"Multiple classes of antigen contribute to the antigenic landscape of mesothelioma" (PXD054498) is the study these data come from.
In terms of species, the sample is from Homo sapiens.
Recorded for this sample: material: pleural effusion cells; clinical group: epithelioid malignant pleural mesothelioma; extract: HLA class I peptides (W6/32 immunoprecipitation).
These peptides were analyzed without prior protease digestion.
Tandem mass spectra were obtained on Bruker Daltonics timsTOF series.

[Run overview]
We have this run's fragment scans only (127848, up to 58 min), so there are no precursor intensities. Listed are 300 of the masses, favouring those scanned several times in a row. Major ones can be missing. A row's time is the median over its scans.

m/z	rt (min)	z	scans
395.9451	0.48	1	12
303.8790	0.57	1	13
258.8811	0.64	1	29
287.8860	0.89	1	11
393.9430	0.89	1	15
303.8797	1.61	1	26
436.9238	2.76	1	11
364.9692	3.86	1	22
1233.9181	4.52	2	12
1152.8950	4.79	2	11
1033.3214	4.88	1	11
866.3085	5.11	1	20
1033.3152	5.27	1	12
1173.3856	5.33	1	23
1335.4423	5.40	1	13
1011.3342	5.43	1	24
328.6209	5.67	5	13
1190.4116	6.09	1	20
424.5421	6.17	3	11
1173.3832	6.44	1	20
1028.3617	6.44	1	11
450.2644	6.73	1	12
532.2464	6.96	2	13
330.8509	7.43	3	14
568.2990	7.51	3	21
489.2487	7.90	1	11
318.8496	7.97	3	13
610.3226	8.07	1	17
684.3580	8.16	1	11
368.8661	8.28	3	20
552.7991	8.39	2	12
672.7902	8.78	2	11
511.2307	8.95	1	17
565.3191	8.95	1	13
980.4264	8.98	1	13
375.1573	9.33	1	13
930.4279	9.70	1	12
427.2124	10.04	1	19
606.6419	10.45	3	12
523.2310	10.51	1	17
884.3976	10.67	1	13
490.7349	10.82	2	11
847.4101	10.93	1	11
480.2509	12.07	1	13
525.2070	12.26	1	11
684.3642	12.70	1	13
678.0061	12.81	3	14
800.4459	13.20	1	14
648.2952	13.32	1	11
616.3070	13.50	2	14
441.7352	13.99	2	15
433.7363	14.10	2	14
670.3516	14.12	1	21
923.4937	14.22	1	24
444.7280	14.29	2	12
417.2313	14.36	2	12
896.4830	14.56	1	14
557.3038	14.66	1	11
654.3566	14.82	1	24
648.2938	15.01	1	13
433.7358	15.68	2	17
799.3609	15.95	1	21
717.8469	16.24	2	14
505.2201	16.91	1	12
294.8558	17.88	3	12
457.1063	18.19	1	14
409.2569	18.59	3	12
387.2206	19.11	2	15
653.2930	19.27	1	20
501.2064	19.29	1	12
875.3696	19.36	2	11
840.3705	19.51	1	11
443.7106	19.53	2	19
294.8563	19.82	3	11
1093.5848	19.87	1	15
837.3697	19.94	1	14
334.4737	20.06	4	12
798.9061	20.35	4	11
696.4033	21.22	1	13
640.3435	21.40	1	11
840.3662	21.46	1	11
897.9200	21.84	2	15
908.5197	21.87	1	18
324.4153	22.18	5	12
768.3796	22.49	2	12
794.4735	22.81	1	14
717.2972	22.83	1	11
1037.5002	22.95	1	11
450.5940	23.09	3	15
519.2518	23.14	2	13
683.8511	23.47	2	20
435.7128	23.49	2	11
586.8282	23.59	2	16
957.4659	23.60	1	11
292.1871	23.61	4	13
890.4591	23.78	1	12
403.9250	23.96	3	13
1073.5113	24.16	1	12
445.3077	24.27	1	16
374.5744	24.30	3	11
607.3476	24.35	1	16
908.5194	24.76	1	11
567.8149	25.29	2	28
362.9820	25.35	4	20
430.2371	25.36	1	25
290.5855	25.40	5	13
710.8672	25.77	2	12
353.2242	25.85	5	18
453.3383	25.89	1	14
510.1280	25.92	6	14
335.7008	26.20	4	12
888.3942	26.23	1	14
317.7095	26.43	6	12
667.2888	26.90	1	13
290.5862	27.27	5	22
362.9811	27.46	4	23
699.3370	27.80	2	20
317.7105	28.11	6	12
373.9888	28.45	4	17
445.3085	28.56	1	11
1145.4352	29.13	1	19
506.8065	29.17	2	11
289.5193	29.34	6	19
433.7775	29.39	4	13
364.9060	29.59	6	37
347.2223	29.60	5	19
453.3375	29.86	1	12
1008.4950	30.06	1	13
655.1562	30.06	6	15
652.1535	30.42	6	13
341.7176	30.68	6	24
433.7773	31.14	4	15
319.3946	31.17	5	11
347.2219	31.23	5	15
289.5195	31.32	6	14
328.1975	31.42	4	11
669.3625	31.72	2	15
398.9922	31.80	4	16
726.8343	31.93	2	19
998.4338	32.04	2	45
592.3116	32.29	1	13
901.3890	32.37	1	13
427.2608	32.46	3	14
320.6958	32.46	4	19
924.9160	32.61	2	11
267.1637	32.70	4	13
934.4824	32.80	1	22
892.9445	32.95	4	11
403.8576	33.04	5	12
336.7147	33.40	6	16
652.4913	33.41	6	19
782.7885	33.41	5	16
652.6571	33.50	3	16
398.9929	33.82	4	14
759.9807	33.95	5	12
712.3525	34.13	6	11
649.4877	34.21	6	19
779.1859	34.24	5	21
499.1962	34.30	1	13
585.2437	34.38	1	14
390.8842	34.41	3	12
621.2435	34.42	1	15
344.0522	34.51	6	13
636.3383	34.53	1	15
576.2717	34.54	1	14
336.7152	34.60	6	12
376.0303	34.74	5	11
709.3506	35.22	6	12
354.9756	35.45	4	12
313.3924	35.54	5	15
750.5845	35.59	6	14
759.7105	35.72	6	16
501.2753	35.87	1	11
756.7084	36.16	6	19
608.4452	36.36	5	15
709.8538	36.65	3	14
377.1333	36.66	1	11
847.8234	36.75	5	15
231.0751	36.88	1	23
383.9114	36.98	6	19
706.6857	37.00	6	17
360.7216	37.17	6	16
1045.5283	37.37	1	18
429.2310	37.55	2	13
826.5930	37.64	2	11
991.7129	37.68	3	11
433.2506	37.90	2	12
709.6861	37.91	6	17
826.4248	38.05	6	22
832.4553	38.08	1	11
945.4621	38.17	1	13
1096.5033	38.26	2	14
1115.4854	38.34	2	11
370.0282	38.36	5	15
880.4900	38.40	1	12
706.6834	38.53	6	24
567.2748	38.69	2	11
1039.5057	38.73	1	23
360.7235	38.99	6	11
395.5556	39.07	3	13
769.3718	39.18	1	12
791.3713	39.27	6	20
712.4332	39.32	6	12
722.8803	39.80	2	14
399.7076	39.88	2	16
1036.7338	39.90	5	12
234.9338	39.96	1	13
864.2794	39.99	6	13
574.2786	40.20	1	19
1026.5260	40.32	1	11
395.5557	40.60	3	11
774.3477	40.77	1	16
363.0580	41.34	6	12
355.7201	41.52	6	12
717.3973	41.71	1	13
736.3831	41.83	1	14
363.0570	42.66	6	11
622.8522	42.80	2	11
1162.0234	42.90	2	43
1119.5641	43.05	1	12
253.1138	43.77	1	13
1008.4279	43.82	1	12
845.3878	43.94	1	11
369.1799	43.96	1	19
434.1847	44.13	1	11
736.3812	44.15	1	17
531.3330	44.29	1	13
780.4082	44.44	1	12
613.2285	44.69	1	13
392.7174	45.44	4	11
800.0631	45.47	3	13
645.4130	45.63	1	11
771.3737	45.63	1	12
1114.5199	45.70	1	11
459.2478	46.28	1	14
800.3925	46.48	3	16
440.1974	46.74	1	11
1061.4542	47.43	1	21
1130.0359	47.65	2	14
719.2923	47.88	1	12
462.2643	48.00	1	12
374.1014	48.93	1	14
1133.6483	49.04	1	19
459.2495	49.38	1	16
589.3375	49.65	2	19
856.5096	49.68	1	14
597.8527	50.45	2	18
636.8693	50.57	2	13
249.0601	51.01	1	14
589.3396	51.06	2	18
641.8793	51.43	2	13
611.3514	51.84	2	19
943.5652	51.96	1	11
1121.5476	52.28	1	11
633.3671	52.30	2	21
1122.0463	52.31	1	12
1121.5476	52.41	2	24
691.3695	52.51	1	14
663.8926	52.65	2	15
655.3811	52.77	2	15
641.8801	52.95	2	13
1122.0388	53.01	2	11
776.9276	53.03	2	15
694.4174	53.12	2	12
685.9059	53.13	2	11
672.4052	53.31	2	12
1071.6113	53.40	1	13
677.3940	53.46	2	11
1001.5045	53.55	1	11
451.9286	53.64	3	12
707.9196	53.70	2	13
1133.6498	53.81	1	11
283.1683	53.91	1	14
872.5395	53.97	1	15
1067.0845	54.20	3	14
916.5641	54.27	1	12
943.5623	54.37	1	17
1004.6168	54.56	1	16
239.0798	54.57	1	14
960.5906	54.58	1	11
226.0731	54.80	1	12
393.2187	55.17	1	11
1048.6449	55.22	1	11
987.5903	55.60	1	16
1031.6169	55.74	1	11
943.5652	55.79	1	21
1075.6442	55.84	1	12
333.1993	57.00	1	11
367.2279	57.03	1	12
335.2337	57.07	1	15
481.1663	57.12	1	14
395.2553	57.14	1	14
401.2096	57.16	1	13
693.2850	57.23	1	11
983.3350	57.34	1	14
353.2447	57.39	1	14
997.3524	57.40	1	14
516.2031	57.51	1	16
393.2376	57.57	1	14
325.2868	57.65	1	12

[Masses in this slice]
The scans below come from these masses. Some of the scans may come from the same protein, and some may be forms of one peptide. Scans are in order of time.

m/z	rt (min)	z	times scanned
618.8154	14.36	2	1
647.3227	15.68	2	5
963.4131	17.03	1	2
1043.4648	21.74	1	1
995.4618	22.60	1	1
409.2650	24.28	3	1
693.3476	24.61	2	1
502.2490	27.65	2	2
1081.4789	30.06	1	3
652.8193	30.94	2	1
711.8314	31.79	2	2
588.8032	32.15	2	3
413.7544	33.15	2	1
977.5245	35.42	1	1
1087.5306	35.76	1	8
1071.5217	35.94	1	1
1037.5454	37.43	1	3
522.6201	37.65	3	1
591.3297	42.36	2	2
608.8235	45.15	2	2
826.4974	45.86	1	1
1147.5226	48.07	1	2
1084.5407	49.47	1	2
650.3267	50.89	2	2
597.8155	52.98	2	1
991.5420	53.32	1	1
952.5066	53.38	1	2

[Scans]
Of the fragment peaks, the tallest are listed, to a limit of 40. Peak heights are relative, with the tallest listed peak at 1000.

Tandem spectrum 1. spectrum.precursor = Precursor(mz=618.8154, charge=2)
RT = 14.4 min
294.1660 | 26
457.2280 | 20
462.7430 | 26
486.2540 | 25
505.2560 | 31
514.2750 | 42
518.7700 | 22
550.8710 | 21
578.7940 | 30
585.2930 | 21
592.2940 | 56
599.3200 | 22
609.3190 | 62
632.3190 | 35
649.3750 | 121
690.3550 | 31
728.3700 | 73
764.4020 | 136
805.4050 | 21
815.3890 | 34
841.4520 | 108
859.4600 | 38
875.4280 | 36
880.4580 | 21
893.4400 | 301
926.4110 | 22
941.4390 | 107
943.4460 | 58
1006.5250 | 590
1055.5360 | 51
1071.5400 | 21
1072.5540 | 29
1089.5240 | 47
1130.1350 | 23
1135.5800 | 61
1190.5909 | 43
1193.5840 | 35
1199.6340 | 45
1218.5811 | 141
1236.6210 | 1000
Peptide call: TELEDARQKF
Reliability: 99%
Assignments: 649.3750 -> y5 | 764.4020 -> y6 | 815.3890 -> b7 | 875.4280 -> y7-H2O | 893.4400 -> y7 | 926.4110 -> b8-NH3 | 943.4460 -> b8 | 1006.5250 -> y8 | 1071.5400 -> b9 | 1135.5800 -> y9 | 1236.6210 -> p

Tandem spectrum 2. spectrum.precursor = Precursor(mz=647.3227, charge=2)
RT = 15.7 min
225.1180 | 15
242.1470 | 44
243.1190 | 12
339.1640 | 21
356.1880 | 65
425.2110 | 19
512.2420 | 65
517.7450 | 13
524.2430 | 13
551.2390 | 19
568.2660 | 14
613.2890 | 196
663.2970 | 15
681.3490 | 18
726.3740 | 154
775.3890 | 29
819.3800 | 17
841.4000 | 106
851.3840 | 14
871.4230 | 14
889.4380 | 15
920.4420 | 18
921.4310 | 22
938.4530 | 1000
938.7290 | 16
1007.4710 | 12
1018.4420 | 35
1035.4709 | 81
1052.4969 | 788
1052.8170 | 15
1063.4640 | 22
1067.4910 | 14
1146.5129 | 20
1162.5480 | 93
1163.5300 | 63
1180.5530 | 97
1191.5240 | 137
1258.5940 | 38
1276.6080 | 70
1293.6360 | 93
Peptide call: IQNPDITSSRY
Reliability: 99%
Assignments: 225.1180 -> b2-NH3 | 242.1470 -> b2 | 339.1640 -> b3-NH3 | 356.1880 -> b3 | 425.2110 -> y3 | 512.2420 -> y4 | 517.7450 -> y9-H2O++ | 551.2390 -> b5-NH3 | 568.2660 -> b5 | 613.2890 -> y5 | 681.3490 -> b6 | 726.3740 -> y6 | 841.4000 -> y7 | 920.4420 -> y8-H2O | 921.4310 -> y8-NH3 | 938.4530 -> y8 | 1035.4709 -> y9-NH3 | 1052.4969 -> y9 | 1162.5480 -> y10-H2O | 1163.5300 -> y10-NH3 | 1180.5530 -> y10 | 1293.6360 -> p

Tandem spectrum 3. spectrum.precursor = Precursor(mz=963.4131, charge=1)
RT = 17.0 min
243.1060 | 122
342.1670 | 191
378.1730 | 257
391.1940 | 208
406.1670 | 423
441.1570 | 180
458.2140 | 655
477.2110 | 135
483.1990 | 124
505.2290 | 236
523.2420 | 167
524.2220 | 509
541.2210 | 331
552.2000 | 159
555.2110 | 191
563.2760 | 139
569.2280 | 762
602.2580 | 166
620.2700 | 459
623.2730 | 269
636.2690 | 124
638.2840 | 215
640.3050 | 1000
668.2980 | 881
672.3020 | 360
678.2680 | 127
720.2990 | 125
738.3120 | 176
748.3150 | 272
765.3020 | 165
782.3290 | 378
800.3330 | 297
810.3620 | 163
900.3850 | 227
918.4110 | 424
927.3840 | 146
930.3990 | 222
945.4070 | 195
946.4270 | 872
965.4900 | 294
Peptide call: YYGGQVNY
Reliability: 99%
Assignments: 243.1060 -> int. GGQ | 342.1670 -> int. QVN | 406.1670 -> int. YGGQ | 441.1570 -> b4 | 505.2290 -> y4-H2O | 523.2420 -> y4 | 552.2000 -> b5-NH3 | 569.2280 -> b5 | 620.2700 -> y6-NH3 | 640.3050 -> a6 | 668.2980 -> b6 | 765.3020 -> b7-NH3 | 782.3290 -> b7 | 800.3330 -> y7 | 945.4070 -> p-H2O

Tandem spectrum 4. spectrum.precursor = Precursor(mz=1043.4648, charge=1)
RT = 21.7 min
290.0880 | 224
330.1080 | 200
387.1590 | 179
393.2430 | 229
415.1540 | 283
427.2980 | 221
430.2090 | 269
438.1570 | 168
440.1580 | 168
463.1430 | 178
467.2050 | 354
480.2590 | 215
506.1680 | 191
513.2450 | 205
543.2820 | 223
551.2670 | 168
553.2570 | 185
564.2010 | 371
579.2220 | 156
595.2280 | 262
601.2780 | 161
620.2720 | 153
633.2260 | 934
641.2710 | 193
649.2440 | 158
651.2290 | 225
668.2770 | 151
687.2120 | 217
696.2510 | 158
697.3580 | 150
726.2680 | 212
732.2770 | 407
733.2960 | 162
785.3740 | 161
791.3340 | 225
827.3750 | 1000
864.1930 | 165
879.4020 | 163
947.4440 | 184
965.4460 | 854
Peptide call: SEMDTSVKF
Reliability: 99%
Assignments: 393.2430 -> y3 | 463.1430 -> b4 | 480.2590 -> y4 | 564.2010 -> b5 | 633.2260 -> b6-H2O | 651.2290 -> b6 | 732.2770 -> b7-H2O | 827.3750 -> y7

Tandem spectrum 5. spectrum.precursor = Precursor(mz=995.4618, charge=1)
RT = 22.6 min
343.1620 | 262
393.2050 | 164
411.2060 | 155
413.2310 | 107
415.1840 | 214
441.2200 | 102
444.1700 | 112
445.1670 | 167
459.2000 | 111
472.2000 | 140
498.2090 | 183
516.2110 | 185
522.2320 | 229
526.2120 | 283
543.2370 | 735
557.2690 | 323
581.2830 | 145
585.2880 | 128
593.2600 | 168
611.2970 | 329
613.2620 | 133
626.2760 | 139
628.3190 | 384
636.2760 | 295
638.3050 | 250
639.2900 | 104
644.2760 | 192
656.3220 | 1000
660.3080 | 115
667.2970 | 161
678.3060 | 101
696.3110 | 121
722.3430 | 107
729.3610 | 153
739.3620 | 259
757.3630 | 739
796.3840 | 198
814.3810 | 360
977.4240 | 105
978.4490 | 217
Peptide call: AEVDQITGY
Reliability: 99%
Assignments: 343.1620 -> int. VDQ | 415.1840 -> b4 | 472.2000 -> int. EVDQ | 526.2120 -> b5-NH3 | 543.2370 -> b5 | 581.2830 -> y5 | 628.3190 -> a6 | 638.3050 -> b6-H2O | 639.2900 -> b6-NH3 | 656.3220 -> b6 | 678.3060 -> y6-H2O | 696.3110 -> y6 | 729.3610 -> a7 | 739.3620 -> b7-H2O | 757.3630 -> b7 | 796.3840 -> b8-H2O | 814.3810 -> b8 | 977.4240 -> p-H2O | 978.4490 -> p-NH3

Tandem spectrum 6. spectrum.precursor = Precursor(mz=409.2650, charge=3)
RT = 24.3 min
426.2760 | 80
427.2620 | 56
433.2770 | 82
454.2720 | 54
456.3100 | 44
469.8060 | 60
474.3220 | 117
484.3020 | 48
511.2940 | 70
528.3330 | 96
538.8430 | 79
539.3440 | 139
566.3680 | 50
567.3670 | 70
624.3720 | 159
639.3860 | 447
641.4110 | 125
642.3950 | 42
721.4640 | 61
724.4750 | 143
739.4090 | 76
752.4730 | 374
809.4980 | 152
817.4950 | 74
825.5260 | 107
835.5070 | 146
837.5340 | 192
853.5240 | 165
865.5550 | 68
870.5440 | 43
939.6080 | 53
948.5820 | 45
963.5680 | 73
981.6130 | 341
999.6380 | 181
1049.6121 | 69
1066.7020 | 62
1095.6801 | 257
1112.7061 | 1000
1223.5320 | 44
Peptide call: LPRSLGKLTKL
Reliability: 99%
Assignments: 426.2760 -> a4 | 433.2770 -> b8++ | 454.2720 -> b4 | 456.3100 -> y4-H2O | 474.3220 -> y4 | 511.2940 -> int. PRSLG | 538.8430 -> b10-H2O++ | 539.3440 -> b10-NH3++ | 567.3670 -> b5 | 624.3720 -> b6 | 639.3860 -> int. PRSLGK | 724.4750 -> a7 | 752.4730 -> b7 | 865.5550 -> b8 | 948.5820 -> b9-H2O | 1095.6801 -> y10-NH3 | 1112.7061 -> y10

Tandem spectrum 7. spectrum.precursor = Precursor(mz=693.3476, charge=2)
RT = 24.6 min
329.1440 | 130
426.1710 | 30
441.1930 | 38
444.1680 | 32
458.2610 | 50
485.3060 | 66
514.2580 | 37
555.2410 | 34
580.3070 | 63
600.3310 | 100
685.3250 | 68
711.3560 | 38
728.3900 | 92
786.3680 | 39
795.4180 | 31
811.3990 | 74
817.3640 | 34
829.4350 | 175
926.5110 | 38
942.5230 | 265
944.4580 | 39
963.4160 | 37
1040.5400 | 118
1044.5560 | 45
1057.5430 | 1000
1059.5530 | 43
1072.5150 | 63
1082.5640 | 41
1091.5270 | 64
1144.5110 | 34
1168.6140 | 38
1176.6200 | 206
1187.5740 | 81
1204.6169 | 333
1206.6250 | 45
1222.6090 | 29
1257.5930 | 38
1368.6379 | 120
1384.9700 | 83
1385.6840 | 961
Peptide call: KLKDDQTLDFY
Reliability: 99%
Assignments: 329.1440 -> y2 | 426.1710 -> y3-H2O | 444.1680 -> y3 | 485.3060 -> b4 | 600.3310 -> b5 | 711.3560 -> b6-NH3 | 728.3900 -> b6 | 786.3680 -> y6 | 829.4350 -> b7 | 942.5230 -> b8 | 1057.5430 -> b9 | 1144.5110 -> y9 | 1176.6200 -> a10 | 1187.5740 -> b10-NH3 | 1204.6169 -> b10 | 1257.5930 -> y10 | 1385.6840 -> p

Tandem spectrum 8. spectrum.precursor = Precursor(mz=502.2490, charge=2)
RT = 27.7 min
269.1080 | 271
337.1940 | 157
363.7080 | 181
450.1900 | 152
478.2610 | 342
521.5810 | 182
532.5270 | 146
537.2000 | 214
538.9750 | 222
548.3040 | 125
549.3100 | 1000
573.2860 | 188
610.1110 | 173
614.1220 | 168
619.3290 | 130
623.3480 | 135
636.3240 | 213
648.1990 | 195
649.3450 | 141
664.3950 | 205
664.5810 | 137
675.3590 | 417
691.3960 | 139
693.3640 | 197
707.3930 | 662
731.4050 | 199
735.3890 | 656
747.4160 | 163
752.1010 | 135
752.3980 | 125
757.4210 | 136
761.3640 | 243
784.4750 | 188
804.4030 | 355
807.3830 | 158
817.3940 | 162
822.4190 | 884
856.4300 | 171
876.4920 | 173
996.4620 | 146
Peptide call: VAHGLAWSY
Reliability: 99%
Assignments: 269.1080 -> y2 | 549.3100 -> b6 | 707.3930 -> a7 | 735.3890 -> b7 | 804.4030 -> b8-H2O | 822.4190 -> b8

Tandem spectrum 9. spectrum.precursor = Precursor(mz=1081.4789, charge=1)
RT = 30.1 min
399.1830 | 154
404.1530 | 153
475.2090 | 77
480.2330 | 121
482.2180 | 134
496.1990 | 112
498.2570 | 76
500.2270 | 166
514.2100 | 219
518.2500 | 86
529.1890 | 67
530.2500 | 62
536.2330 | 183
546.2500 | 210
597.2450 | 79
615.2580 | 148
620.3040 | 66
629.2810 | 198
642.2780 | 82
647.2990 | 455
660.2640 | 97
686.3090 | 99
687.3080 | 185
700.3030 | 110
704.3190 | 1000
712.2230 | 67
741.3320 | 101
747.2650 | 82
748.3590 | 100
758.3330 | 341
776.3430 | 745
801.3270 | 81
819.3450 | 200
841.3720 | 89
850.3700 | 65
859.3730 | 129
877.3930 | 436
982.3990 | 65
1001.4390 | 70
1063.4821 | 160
Peptide call: VYDPATETW
Reliability: 99%
Assignments: 399.1830 -> int. PATE | 475.2090 -> b4 | 500.2270 -> int. PATET | 518.2500 -> a5 | 536.2330 -> y4 | 546.2500 -> b5 | 629.2810 -> b6-H2O | 647.2990 -> b6 | 686.3090 -> y6-H2O | 704.3190 -> y6 | 758.3330 -> b7-H2O | 776.3430 -> b7 | 801.3270 -> y7-H2O | 819.3450 -> y7 | 859.3730 -> b8-H2O | 877.3930 -> b8 | 982.3990 -> y8 | 1063.4821 -> p-H2O

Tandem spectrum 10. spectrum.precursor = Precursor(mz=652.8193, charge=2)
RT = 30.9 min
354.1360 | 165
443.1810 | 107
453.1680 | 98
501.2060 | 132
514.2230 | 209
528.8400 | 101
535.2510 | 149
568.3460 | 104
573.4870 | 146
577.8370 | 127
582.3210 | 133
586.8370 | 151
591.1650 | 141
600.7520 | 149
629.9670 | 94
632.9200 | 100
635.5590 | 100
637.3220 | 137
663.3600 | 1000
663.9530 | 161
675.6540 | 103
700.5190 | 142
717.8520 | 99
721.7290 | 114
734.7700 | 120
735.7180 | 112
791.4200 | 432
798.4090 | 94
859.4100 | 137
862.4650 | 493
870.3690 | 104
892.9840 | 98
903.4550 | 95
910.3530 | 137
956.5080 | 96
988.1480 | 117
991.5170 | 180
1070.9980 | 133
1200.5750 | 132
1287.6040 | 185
Peptide call: AENQAQPMLRF
Reliability: 90%
Assignments: 443.1810 -> b4 | 514.2230 -> b5 | 663.3600 -> y5 | 791.4200 -> y6 | 862.4650 -> y7 | 870.3690 -> b8

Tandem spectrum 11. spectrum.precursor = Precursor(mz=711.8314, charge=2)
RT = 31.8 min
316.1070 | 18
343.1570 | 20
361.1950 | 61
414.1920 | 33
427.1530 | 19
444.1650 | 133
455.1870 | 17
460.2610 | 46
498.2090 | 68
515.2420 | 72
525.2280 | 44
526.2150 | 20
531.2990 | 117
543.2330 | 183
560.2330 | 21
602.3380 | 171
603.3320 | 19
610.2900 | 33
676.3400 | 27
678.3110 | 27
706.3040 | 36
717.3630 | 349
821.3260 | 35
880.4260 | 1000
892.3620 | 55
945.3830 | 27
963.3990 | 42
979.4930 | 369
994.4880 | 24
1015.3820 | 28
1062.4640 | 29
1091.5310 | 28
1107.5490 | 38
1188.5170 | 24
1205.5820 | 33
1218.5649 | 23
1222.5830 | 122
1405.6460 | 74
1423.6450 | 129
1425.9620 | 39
Peptide call: AEDQVYDAAVRW
Reliability: 99%
Assignments: 316.1070 -> b3 | 343.1570 -> int. DQV | 361.1950 -> y2 | 444.1650 -> b4 | 460.2610 -> y3 | 515.2420 -> a5 | 525.2280 -> b5-H2O | 526.2150 -> b5-NH3 | 531.2990 -> y4 | 543.2330 -> b5 | 602.3380 -> y5 | 603.3320 -> y5 13C | 678.3110 -> a6 | 706.3040 -> b6 | 717.3630 -> y6 | 821.3260 -> b7 | 880.4260 -> y7 | 892.3620 -> b8 | 945.3830 -> b9-H2O | 963.3990 -> b9 | 979.4930 -> y8 | 1062.4640 -> b10 | 1107.5490 -> y9 | 1218.5649 -> b11 | 1222.5830 -> y10

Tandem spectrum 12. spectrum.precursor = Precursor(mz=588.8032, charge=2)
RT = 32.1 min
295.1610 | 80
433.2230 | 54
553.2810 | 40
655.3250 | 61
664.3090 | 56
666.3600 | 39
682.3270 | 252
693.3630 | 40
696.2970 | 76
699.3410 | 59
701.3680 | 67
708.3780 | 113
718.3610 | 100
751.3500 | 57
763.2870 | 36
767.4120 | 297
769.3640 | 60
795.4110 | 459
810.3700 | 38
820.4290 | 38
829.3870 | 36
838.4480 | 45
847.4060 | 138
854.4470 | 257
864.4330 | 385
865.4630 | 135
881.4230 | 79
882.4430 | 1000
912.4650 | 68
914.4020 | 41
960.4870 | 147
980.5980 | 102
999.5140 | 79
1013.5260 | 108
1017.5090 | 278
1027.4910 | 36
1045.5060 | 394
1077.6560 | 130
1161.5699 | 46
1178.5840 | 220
Peptide call: YFRQSLSYL
Reliability: 99%
Assignments: 295.1610 -> y2 | 682.3270 -> b5 | 767.4120 -> a6 | 795.4110 -> b6 | 854.4470 -> a7 | 864.4330 -> b7-H2O | 882.4430 -> b7 | 1017.5090 -> a8 | 1027.4910 -> b8-H2O | 1045.5060 -> b8

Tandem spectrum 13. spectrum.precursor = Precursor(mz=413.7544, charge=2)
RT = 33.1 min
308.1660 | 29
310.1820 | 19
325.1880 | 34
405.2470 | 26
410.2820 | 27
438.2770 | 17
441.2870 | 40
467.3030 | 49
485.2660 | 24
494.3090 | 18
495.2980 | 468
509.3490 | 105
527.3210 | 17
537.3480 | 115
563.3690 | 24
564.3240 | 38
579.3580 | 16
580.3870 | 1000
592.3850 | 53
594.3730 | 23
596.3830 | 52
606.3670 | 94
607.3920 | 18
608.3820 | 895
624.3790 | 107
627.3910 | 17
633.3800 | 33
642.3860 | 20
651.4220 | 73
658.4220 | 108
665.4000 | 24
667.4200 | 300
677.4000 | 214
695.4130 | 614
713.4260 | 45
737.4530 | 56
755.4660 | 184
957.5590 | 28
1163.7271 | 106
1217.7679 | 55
Peptide call: APVGVLASL
Reliability: 75%
Competing matches: APRLGISL (20%)
The fragments do not clearly separate these candidates.
Assignments for the leading candidate: 325.1880 -> b4 | 405.2470 -> p-NH3++ | 509.3490 -> a6 | 537.3480 -> b6 | 580.3870 -> a7 | 608.3820 -> b7 | 658.4220 -> y7 | 667.4200 -> a8 | 677.4000 -> b8-H2O | 695.4130 -> b8 | 737.4530 -> y8-H2O | 755.4660 -> y8

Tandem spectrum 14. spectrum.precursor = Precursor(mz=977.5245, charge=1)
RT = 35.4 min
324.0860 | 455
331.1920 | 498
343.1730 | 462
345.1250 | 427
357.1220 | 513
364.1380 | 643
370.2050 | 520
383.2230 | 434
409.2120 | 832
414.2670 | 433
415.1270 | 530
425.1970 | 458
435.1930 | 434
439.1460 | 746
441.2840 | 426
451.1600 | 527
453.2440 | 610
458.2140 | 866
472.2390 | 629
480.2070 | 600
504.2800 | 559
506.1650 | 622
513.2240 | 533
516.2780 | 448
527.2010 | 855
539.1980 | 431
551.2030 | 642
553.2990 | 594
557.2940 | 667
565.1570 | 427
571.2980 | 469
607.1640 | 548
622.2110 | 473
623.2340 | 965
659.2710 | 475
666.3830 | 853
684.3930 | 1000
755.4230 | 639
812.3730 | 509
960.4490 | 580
Peptide call: SGVVDLLQF
Reliability: 65%
Competing matches: EEAKLLAGF (15%); another sequence or form (20%)
The fragments do not clearly separate these candidates.
Assignments for the leading candidate: 458.2140 -> b5 | 553.2990 -> b6-H2O | 571.2980 -> b6 | 666.3830 -> b7-H2O | 684.3930 -> b7

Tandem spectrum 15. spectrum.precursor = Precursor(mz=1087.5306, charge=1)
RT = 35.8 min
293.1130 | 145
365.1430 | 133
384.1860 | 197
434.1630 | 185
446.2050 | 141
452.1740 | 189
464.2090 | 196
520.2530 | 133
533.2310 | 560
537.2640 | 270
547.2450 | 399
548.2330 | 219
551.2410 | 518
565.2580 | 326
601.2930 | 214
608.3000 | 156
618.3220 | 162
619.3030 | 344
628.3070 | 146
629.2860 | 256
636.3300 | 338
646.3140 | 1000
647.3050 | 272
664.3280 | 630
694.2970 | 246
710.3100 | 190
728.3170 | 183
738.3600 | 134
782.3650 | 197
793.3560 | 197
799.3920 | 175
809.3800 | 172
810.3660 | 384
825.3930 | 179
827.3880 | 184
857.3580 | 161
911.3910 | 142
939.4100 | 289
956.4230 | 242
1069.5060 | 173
Peptide call: VYSNSIYEL
Reliability: 99%
Assignments: 293.1130 -> int. YE | 365.1430 -> int. YSN | 446.2050 -> b4-H2O | 452.1740 -> int. YSNS | 464.2090 -> b4 | 533.2310 -> b5-H2O | 551.2410 -> b5 | 636.3300 -> a6 | 646.3140 -> b6-H2O | 647.3050 -> b6-NH3 | 664.3280 -> b6 | 738.3600 -> y6 | 799.3920 -> a7 | 809.3800 -> b7-H2O | 810.3660 -> b7-NH3 | 825.3930 -> y7 | 827.3880 -> b7 | 939.4100 -> b8-NH3 | 956.4230 -> b8 | 1069.5060 -> p-H2O

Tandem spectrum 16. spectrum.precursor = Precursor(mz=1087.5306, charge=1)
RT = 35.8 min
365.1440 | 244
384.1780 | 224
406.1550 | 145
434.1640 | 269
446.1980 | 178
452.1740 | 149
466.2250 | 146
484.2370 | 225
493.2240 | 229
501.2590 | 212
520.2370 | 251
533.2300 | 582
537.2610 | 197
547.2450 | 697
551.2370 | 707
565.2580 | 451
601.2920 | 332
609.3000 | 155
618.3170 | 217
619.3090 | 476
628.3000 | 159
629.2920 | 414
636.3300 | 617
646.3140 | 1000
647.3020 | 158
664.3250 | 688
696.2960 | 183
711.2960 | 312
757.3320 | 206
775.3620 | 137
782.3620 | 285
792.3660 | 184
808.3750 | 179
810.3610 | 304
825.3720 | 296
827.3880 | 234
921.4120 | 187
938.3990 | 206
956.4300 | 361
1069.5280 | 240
The same precursor as scan 15 and at about the same time. The peaks in common include scan 15's b5, b6, b7 and b8.
Peptide call: VYSNSIYEL
Reliability: 99%
Assignments: 365.1440 -> int. YSN | 446.1980 -> b4-H2O | 452.1740 -> int. YSNS | 493.2240 -> int. SIYE | 533.2300 -> b5-H2O | 551.2370 -> b5 | 636.3300 -> a6 | 646.3140 -> b6-H2O | 647.3020 -> b6-NH3 | 664.3250 -> b6 | 810.3610 -> b7-NH3 | 827.3880 -> b7 | 956.4300 -> b8

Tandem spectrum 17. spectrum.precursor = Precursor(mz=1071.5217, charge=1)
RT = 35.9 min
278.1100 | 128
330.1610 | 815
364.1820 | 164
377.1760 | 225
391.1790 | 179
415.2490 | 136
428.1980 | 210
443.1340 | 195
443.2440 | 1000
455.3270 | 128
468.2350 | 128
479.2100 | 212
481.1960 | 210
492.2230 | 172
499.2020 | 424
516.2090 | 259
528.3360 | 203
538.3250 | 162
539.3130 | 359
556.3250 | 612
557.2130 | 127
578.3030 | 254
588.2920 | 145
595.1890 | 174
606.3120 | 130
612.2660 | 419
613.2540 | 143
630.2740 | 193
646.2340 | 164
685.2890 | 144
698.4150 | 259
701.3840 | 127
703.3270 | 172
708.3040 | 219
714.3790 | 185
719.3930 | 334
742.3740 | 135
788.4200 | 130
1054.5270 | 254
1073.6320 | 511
Peptide call: SEIIIYNGY
Reliability: 99%
Assignments: 278.1100 -> int. YN | 330.1610 -> b3 | 415.2490 -> a4 | 443.2440 -> b4 | 516.2090 -> y4 | 528.3360 -> a5 | 538.3250 -> b5-H2O | 556.3250 -> b5 | 612.2660 -> y5-NH3 | 701.3840 -> b6-H2O | 719.3930 -> b6 | 742.3740 -> y6 | 1054.5270 -> p-NH3

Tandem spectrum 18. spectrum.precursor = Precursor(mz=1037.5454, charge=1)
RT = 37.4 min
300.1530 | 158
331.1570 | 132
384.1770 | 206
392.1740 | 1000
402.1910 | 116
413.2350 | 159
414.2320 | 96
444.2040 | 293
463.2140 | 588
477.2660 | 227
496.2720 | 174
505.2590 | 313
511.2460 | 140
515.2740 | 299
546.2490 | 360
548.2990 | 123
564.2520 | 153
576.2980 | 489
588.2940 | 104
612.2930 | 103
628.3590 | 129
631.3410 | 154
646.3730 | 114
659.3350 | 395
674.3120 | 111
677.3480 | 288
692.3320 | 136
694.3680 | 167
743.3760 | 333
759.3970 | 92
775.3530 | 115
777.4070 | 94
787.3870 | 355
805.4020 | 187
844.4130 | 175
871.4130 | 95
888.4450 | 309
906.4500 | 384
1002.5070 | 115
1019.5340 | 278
Peptide call: IYDLATQTL
Reliability: 99%
Assignments: 300.1530 -> int. DLA | 331.1570 -> int. TQT | 392.1740 -> b3 | 402.1910 -> int. ATQT | 414.2320 -> int. LATQ | 463.2140 -> int. YDLA | 477.2660 -> a4 | 505.2590 -> b4 | 515.2740 -> y5-H2O | 548.2990 -> a5 | 576.2980 -> b5 | 628.3590 -> y6-H2O | 646.3730 -> y6 | 659.3350 -> b6-H2O | 677.3480 -> b6 | 777.4070 -> a7 | 787.3870 -> b7-H2O | 805.4020 -> b7 | 888.4450 -> b8-H2O | 906.4500 -> b8 | 1019.5340 -> p-H2O

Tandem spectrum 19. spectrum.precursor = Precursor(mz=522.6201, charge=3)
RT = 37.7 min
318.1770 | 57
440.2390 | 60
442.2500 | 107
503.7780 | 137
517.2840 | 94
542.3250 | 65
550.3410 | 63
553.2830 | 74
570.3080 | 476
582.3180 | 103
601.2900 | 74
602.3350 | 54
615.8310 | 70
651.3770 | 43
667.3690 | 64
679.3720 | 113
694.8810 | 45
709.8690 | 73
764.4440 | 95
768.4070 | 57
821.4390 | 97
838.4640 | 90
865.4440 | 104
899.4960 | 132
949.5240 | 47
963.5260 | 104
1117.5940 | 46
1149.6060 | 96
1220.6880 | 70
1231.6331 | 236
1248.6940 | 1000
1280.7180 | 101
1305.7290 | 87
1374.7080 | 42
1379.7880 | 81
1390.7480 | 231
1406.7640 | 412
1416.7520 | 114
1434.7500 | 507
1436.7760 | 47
Peptide call: WVRQPPGKGLEWI
Reliability: 99%
Assignments: 318.1770 -> y2 | 442.2500 -> b3 | 503.7780 -> b9++ | 542.3250 -> a4 | 550.3410 -> int. PPGKGL | 553.2830 -> b4-NH3 | 570.3080 -> b4 | 582.3180 -> int. PGKGLE | 615.8310 -> b11-H2O++ | 667.3690 -> b5 | 764.4440 -> b6 | 821.4390 -> b7 | 899.4960 -> y8 | 949.5240 -> b8 | 1220.6880 -> a11 | 1231.6331 -> b11-NH3 | 1248.6940 -> b11 | 1280.7180 -> y11 | 1379.7880 -> y12 | 1406.7640 -> a12 | 1416.7520 -> b12-H2O | 1434.7500 -> b12

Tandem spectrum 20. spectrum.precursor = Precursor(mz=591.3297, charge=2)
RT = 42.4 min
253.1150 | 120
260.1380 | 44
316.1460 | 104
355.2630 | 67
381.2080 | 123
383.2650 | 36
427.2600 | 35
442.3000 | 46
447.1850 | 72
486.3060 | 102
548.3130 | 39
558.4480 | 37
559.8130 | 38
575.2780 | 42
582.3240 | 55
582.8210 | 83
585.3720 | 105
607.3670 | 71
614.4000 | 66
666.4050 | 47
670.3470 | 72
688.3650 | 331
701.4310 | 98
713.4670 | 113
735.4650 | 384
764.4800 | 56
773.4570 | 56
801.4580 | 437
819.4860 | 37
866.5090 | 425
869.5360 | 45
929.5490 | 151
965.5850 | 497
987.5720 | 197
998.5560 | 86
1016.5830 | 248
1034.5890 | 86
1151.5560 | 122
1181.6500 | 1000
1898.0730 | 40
Peptide call: SEVMKLLKSF
Reliability: 99%
Assignments: 253.1150 -> y2 | 260.1380 -> int. MK | 316.1460 -> b3 | 355.2630 -> int. KLL | 381.2080 -> y3 | 442.3000 -> int. LLKS | 447.1850 -> b4 | 486.3060 -> int. MKLL | 575.2780 -> b5 | 582.3240 -> p-H2O++ | 582.8210 -> p-NH3++ | 607.3670 -> y5 | 670.3470 -> b6-H2O | 688.3650 -> b6 | 735.4650 -> y6 | 773.4570 -> a7 | 801.4580 -> b7 | 866.5090 -> y7 | 929.5490 -> b8 | 965.5850 -> y8 | 998.5560 -> b9-H2O | 1016.5830 -> b9 | 1181.6500 -> p

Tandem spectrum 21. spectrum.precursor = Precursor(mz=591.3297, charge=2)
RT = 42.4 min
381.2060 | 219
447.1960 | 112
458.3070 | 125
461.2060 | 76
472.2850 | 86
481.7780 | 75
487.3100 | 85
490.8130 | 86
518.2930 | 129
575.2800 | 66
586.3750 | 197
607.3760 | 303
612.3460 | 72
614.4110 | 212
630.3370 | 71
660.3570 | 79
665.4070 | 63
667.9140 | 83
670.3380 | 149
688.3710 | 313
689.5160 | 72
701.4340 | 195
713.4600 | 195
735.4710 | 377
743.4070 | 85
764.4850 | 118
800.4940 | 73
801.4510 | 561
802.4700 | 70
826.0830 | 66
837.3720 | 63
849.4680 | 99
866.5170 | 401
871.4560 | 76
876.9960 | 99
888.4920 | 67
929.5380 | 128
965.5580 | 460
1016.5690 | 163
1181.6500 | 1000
Same precursor as scan 20 and at about the same time. Shared peaks include scan 20's b6, b7, b8, b9, y3, y5, y6 and y7.
Peptide call: SEVMKLLKSF
Reliability: 99%
Assignments: 381.2060 -> y3 | 447.1960 -> b4 | 472.2850 -> int. VMKL | 575.2800 -> b5 | 607.3760 -> y5 | 670.3380 -> b6-H2O | 688.3710 -> b6 | 735.4710 -> y6 | 801.4510 -> b7 | 849.4680 -> y7-NH3 | 866.5170 -> y7 | 929.5380 -> b8 | 965.5580 -> y8 | 1016.5690 -> b9 | 1181.6500 -> p

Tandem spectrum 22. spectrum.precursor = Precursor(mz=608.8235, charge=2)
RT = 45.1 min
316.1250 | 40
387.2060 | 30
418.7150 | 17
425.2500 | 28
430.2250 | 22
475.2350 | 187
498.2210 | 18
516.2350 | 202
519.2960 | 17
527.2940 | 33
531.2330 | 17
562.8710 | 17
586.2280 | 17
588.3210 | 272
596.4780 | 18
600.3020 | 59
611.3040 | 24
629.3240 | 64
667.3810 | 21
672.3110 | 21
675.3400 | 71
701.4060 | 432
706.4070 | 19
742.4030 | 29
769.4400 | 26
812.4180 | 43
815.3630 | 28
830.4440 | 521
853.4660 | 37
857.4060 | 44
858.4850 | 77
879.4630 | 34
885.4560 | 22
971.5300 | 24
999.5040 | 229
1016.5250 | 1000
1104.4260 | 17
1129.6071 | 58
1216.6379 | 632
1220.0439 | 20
Peptide call: SIWEILHRY
Reliability: 99%
Assignments: 316.1250 -> int. WE | 387.2060 -> b3 | 475.2350 -> y3 | 516.2350 -> b4 | 588.3210 -> y4 | 600.3020 -> p-NH3++ | 611.3040 -> b5-H2O | 629.3240 -> b5 | 701.4060 -> y5 | 742.4030 -> b6 | 830.4440 -> y6 | 879.4630 -> b7 | 999.5040 -> y7-NH3 | 1016.5250 -> y7 | 1129.6071 -> y8 | 1216.6379 -> p

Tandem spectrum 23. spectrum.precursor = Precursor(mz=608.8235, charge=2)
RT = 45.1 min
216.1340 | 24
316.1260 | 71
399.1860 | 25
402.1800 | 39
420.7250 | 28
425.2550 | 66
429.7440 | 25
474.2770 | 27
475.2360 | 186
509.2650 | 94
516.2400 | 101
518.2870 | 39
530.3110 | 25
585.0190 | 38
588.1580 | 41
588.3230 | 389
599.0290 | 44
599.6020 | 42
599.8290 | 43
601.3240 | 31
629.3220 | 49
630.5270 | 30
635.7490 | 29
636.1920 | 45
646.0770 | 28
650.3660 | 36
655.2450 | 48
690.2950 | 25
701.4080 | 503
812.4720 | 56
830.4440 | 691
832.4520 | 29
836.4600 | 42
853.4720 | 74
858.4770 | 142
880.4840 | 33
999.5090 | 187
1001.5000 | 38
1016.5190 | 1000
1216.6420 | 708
Same precursor as scan 22 and at about the same time. Recurring here: that scan's b4, b5, y3, y4, y5, y6 and y7.
Peptide call: SIWEILHRY
Reliability: 99%
Assignments: 316.1260 -> int. WE | 475.2360 -> y3 | 516.2400 -> b4 | 518.2870 -> b8++ | 588.3230 -> y4 | 601.3240 -> a5 | 629.3220 -> b5 | 701.4080 -> y5 | 830.4440 -> y6 | 1016.5190 -> y7 | 1216.6420 -> p

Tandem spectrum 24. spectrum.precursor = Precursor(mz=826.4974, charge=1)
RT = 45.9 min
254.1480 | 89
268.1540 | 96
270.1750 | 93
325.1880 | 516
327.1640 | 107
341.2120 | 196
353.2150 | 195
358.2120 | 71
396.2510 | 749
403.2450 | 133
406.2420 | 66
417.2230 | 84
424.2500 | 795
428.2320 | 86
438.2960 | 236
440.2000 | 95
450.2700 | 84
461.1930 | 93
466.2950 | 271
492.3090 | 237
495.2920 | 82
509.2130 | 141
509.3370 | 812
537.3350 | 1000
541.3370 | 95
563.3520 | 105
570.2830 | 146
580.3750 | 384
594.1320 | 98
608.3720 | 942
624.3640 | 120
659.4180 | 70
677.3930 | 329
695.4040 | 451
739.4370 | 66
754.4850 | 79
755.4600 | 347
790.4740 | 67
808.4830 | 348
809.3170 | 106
Peptide call: APVGVLASL
Reliability: 98%
Assignments: 254.1480 -> int. PVG | 270.1750 -> int. GVL | 325.1880 -> b4 | 341.2120 -> int. GVLA | 353.2150 -> int. PVGV | 396.2510 -> a5 | 406.2420 -> b5-H2O | 424.2500 -> b5 | 466.2950 -> int. PVGVL | 509.3370 -> a6 | 537.3350 -> b6 | 580.3750 -> a7 | 608.3720 -> b7 | 677.3930 -> b8-H2O | 695.4040 -> b8 | 755.4600 -> y8 | 808.4830 -> p-H2O

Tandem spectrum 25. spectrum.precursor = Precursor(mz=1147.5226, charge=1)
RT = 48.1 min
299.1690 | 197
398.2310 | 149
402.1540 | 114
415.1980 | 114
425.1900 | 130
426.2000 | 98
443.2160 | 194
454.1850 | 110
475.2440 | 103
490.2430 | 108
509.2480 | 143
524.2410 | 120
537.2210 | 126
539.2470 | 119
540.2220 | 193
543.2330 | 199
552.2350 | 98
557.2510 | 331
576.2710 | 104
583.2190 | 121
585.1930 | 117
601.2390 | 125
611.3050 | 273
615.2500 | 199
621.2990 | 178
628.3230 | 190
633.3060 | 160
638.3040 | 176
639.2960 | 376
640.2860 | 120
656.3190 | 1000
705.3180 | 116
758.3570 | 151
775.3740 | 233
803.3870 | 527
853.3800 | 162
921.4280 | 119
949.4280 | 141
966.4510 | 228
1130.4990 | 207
Peptide call: EEALNVFYY
Reliability: 99%
Assignments: 299.1690 -> int. ALN | 398.2310 -> int. ALNV | 524.2410 -> int. NVFY | 539.2470 -> b5-H2O | 540.2220 -> b5-NH3 | 557.2510 -> b5 | 628.3230 -> a6 | 638.3040 -> b6-H2O | 639.2960 -> b6-NH3 | 656.3190 -> b6 | 705.3180 -> y5 | 803.3870 -> b7 | 949.4280 -> b8-NH3 | 966.4510 -> b8 | 1130.4990 -> p-NH3

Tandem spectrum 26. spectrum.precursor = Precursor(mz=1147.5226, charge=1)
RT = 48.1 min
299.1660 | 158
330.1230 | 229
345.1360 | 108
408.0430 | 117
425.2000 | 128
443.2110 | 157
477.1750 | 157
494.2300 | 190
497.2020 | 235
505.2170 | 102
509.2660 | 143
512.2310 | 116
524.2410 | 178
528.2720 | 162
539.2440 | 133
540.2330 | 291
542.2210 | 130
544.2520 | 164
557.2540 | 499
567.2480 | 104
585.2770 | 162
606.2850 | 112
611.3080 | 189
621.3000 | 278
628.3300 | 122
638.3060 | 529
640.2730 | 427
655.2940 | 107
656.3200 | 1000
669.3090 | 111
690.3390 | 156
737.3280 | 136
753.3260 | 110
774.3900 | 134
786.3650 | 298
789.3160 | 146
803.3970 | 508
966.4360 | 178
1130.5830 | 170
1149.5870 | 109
The same precursor as scan 25 and at about the same time. The peaks in common include scan 25's b5, b6, b7 and b8.
Peptide call: EEALNVFYY
Reliability: 99%
Assignments: 299.1660 -> int. ALN | 330.1230 -> b3 | 345.1360 -> y2 | 425.2000 -> b4-H2O | 443.2110 -> b4 | 524.2410 -> int. NVFY | 539.2440 -> b5-H2O | 540.2330 -> b5-NH3 | 557.2540 -> b5 | 628.3300 -> a6 | 638.3060 -> b6-H2O | 656.3200 -> b6 | 786.3650 -> b7-NH3 | 803.3970 -> b7 | 966.4360 -> b8

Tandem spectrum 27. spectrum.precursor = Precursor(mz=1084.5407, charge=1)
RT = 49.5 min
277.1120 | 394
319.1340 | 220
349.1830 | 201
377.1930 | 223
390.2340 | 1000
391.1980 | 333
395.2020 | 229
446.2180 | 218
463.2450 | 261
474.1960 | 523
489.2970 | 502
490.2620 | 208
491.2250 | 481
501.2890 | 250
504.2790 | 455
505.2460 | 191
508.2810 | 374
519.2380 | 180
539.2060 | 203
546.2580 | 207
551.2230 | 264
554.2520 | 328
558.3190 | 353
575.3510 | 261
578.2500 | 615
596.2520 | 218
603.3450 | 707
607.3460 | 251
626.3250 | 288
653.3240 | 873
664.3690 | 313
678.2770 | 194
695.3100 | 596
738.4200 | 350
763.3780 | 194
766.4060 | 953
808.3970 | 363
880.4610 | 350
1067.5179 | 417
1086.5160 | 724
Peptide call: IYIVGGYNW
Reliability: 99%
Assignments: 319.1340 -> y2 | 390.2340 -> b3 | 489.2970 -> b4 | 539.2060 -> y4 | 575.3510 -> a6 | 596.2520 -> y5 | 603.3450 -> b6 | 678.2770 -> y6-NH3 | 695.3100 -> y6 | 738.4200 -> a7 | 766.4060 -> b7 | 808.3970 -> y7 | 880.4610 -> b8 | 1067.5179 -> p-NH3

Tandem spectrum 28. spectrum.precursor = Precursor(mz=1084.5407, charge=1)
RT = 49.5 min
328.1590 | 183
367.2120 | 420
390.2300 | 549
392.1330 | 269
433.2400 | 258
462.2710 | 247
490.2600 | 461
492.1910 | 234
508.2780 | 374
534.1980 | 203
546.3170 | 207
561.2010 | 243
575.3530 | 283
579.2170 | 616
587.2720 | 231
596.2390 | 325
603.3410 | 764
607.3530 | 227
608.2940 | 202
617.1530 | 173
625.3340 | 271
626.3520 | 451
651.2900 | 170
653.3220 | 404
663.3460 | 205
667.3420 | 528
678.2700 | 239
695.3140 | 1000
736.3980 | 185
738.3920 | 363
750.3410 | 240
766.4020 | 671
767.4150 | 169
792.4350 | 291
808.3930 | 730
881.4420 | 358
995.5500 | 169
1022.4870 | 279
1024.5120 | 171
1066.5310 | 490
The same precursor as scan 27 and at about the same time. Recurring here: that scan's b3, b6, b7, y5, y6 and y7.
Peptide call: IYIVGGYNW
Reliability: 99%
Assignments: 390.2300 -> b3 | 433.2400 -> int. YIVG | 546.3170 -> b5 | 575.3530 -> a6 | 579.2170 -> y5-NH3 | 596.2390 -> y5 | 603.3410 -> b6 | 678.2700 -> y6-NH3 | 695.3140 -> y6 | 766.4020 -> b7 | 767.4150 -> b7 13C | 808.3930 -> y7 | 1066.5310 -> p-H2O

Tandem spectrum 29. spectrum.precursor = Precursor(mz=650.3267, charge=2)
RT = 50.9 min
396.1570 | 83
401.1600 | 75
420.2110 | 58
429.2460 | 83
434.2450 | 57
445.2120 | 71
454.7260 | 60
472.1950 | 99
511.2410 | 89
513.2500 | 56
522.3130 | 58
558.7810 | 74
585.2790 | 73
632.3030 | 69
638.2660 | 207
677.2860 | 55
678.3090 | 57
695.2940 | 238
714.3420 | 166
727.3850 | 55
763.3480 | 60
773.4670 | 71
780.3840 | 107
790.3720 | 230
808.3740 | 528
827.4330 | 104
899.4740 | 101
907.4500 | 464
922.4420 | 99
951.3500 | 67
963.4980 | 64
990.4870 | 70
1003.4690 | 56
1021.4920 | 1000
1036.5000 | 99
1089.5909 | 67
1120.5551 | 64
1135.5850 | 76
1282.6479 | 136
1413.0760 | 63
Peptide call: EEHLEGIVNIF
Reliability: 99%
Assignments: 396.1570 -> b3 | 445.2120 -> b8-H2O++ | 511.2410 -> b9++ | 558.7810 -> b10-H2O++ | 638.2660 -> b5 | 677.2860 -> b6-H2O | 695.2940 -> b6 | 780.3840 -> a7 | 790.3720 -> b7-H2O | 808.3740 -> b7 | 907.4500 -> b8 | 1003.4690 -> b9-H2O | 1021.4920 -> b9

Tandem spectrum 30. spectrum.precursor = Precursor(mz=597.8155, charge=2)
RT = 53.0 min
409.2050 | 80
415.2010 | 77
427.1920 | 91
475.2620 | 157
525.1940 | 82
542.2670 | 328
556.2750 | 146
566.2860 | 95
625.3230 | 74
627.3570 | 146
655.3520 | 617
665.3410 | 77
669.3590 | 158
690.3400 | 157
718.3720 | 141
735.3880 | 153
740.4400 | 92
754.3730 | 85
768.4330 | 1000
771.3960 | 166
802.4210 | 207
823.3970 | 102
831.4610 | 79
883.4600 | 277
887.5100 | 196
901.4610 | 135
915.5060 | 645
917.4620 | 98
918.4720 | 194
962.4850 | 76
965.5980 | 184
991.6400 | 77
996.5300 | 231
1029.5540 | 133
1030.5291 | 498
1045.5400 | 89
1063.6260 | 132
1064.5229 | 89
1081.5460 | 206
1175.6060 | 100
Peptide call: LYQHLLFNF
Reliability: 99%
Assignments: 427.1920 -> y3 | 542.2670 -> b4 | 627.3570 -> a5 | 655.3520 -> b5 | 740.4400 -> a6 | 768.4330 -> b6 | 887.5100 -> a7 | 901.4610 -> y7-NH3 | 915.5060 -> b7 | 918.4720 -> y7 | 1029.5540 -> b8 | 1064.5229 -> y8-NH3 | 1081.5460 -> y8
Apparently also in the isolation window: AEIDVIFKDF (2+, m/z 598.81): 409.2050 -> y3 | 556.2750 -> y4 | 669.3590 -> y5 | 883.4600 -> y7 | 996.5300 -> y8

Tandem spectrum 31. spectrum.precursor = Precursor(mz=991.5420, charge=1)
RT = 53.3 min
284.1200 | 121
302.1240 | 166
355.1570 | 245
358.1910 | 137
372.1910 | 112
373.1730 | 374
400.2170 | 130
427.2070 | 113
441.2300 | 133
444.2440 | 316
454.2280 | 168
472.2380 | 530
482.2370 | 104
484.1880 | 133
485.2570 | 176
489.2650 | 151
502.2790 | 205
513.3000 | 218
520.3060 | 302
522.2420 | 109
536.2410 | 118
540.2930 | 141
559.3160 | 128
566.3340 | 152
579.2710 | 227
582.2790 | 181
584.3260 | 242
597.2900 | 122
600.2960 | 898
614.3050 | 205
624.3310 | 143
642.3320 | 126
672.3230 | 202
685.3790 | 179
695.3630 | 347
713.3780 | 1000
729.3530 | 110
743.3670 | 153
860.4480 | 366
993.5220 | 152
Peptide call: AETAVQLFI
Reliability: 99%
Assignments: 355.1570 -> b4-H2O | 373.1730 -> b4 | 400.2170 -> int. TAVQ | 444.2440 -> a5 | 454.2280 -> b5-H2O | 472.2380 -> b5 | 520.3060 -> y4 | 582.2790 -> b6-H2O | 600.2960 -> b6 | 685.3790 -> a7 | 695.3630 -> b7-H2O | 713.3780 -> b7 | 860.4480 -> b8

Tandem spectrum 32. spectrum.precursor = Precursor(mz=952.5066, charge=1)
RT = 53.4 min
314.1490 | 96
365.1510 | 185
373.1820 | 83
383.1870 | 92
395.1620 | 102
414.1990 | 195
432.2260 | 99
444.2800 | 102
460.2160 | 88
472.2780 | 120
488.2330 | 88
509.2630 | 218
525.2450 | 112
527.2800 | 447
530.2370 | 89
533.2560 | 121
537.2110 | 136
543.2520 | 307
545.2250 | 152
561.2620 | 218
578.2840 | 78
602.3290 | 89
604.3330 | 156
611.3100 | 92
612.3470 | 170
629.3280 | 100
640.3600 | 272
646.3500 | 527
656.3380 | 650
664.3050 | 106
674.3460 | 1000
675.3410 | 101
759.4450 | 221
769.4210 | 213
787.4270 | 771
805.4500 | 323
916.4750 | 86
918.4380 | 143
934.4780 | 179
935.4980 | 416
Peptide call: FPAGSTLIF
Reliability: 99%
Assignments: 373.1820 -> b4 | 414.1990 -> int. PAGST | 432.2260 -> a5 | 460.2160 -> b5 | 527.2800 -> int. PAGSTL | 543.2520 -> b6-H2O | 561.2620 -> b6 | 646.3500 -> a7 | 656.3380 -> b7-H2O | 674.3460 -> b7 | 675.3410 -> b7 13C | 759.4450 -> a8 | 769.4210 -> b8-H2O | 787.4270 -> b8

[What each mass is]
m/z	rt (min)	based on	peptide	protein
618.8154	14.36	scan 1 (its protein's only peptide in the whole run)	TELEDARQKF	SH3BP5 (rests on one peptide)
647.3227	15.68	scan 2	IQNPDITSSRY	WAS
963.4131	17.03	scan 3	YYGGQVNY	PARP8
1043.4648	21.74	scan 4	SEMDTSVKF	ITGAV
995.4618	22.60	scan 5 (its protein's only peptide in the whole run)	AEVDQITGY	PDE5A (rests on one peptide)
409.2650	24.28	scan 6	LPRSLGKLTKL	SCRIB
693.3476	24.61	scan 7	KLKDDQTLDFY	UBL7
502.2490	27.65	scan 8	VAHGLAWSY	STING1
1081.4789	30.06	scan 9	VYDPATETW	KLHL7
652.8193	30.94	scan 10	AENQAQPMLRF	SCRIB
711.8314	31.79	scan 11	AEDQVYDAAVRW	KLHL7
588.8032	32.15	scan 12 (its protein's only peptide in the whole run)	YFRQSLSYL	KEAP1 (rests on one peptide)
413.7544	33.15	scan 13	APVGVLASL (uncertain)	NBEAL2, if the peptide is right
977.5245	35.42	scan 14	SGVVDLLQF (uncertain)	-
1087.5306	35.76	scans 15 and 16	VYSNSIYEL	STING1
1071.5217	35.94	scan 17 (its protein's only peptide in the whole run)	SEIIIYNGY	LIPN (rests on one peptide)
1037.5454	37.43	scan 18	IYDLATQTL	AAMP
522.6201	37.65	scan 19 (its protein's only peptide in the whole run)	WVRQPPGKGLEWI	IGHV4-4 (rests on one peptide)
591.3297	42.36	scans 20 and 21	SEVMKLLKSF	RHPN2 (or a close relative)
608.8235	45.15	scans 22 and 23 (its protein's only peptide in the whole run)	SIWEILHRY	CYB5D1 (rests on one peptide)
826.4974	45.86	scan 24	APVGVLASL	NBEAL2
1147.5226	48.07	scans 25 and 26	EEALNVFYY	NBEAL2
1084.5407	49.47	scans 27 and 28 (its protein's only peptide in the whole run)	IYIVGGYNW	KLHL26 (rests on one peptide)
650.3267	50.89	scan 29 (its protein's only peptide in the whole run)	EEHLEGIVNIF	S100A12 (rests on one peptide)
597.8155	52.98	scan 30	LYQHLLFNF	NBEAL2
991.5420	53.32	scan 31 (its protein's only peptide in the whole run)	AETAVQLFI	ETF1 (rests on one peptide)
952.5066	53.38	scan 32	FPAGSTLIF	TOR1AIP2 (or a close relative)

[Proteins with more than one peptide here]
- Scans 6 and 10: 2 peptides of Protein scribble homolog (SCRIB, Q14160). These scans cover residues 304-314 and 388-398 of its 1655 residues.
- Scans 8, 15 and 16: 2 peptides of Stimulator of interferon genes protein (STING1, Q86WV6). These scans cover residues 155-163 and 239-247 of its 379 residues.
- Scans 9 and 11: 2 peptides of Kelch-like protein 7 (KLHL7, Q8IXQ5). These scans cover residues 203-214 and 453-461 of its 586 residues.
- Scans 24, 25, 26 and 30: 3 peptides of Neurobeachin-like protein 2 (NBEAL2, Q6ZNJ1). These scans cover residues 1019-1027, 1511-1519 and 2294-2302 of its 2754 residues. Scan 13 may belong here too.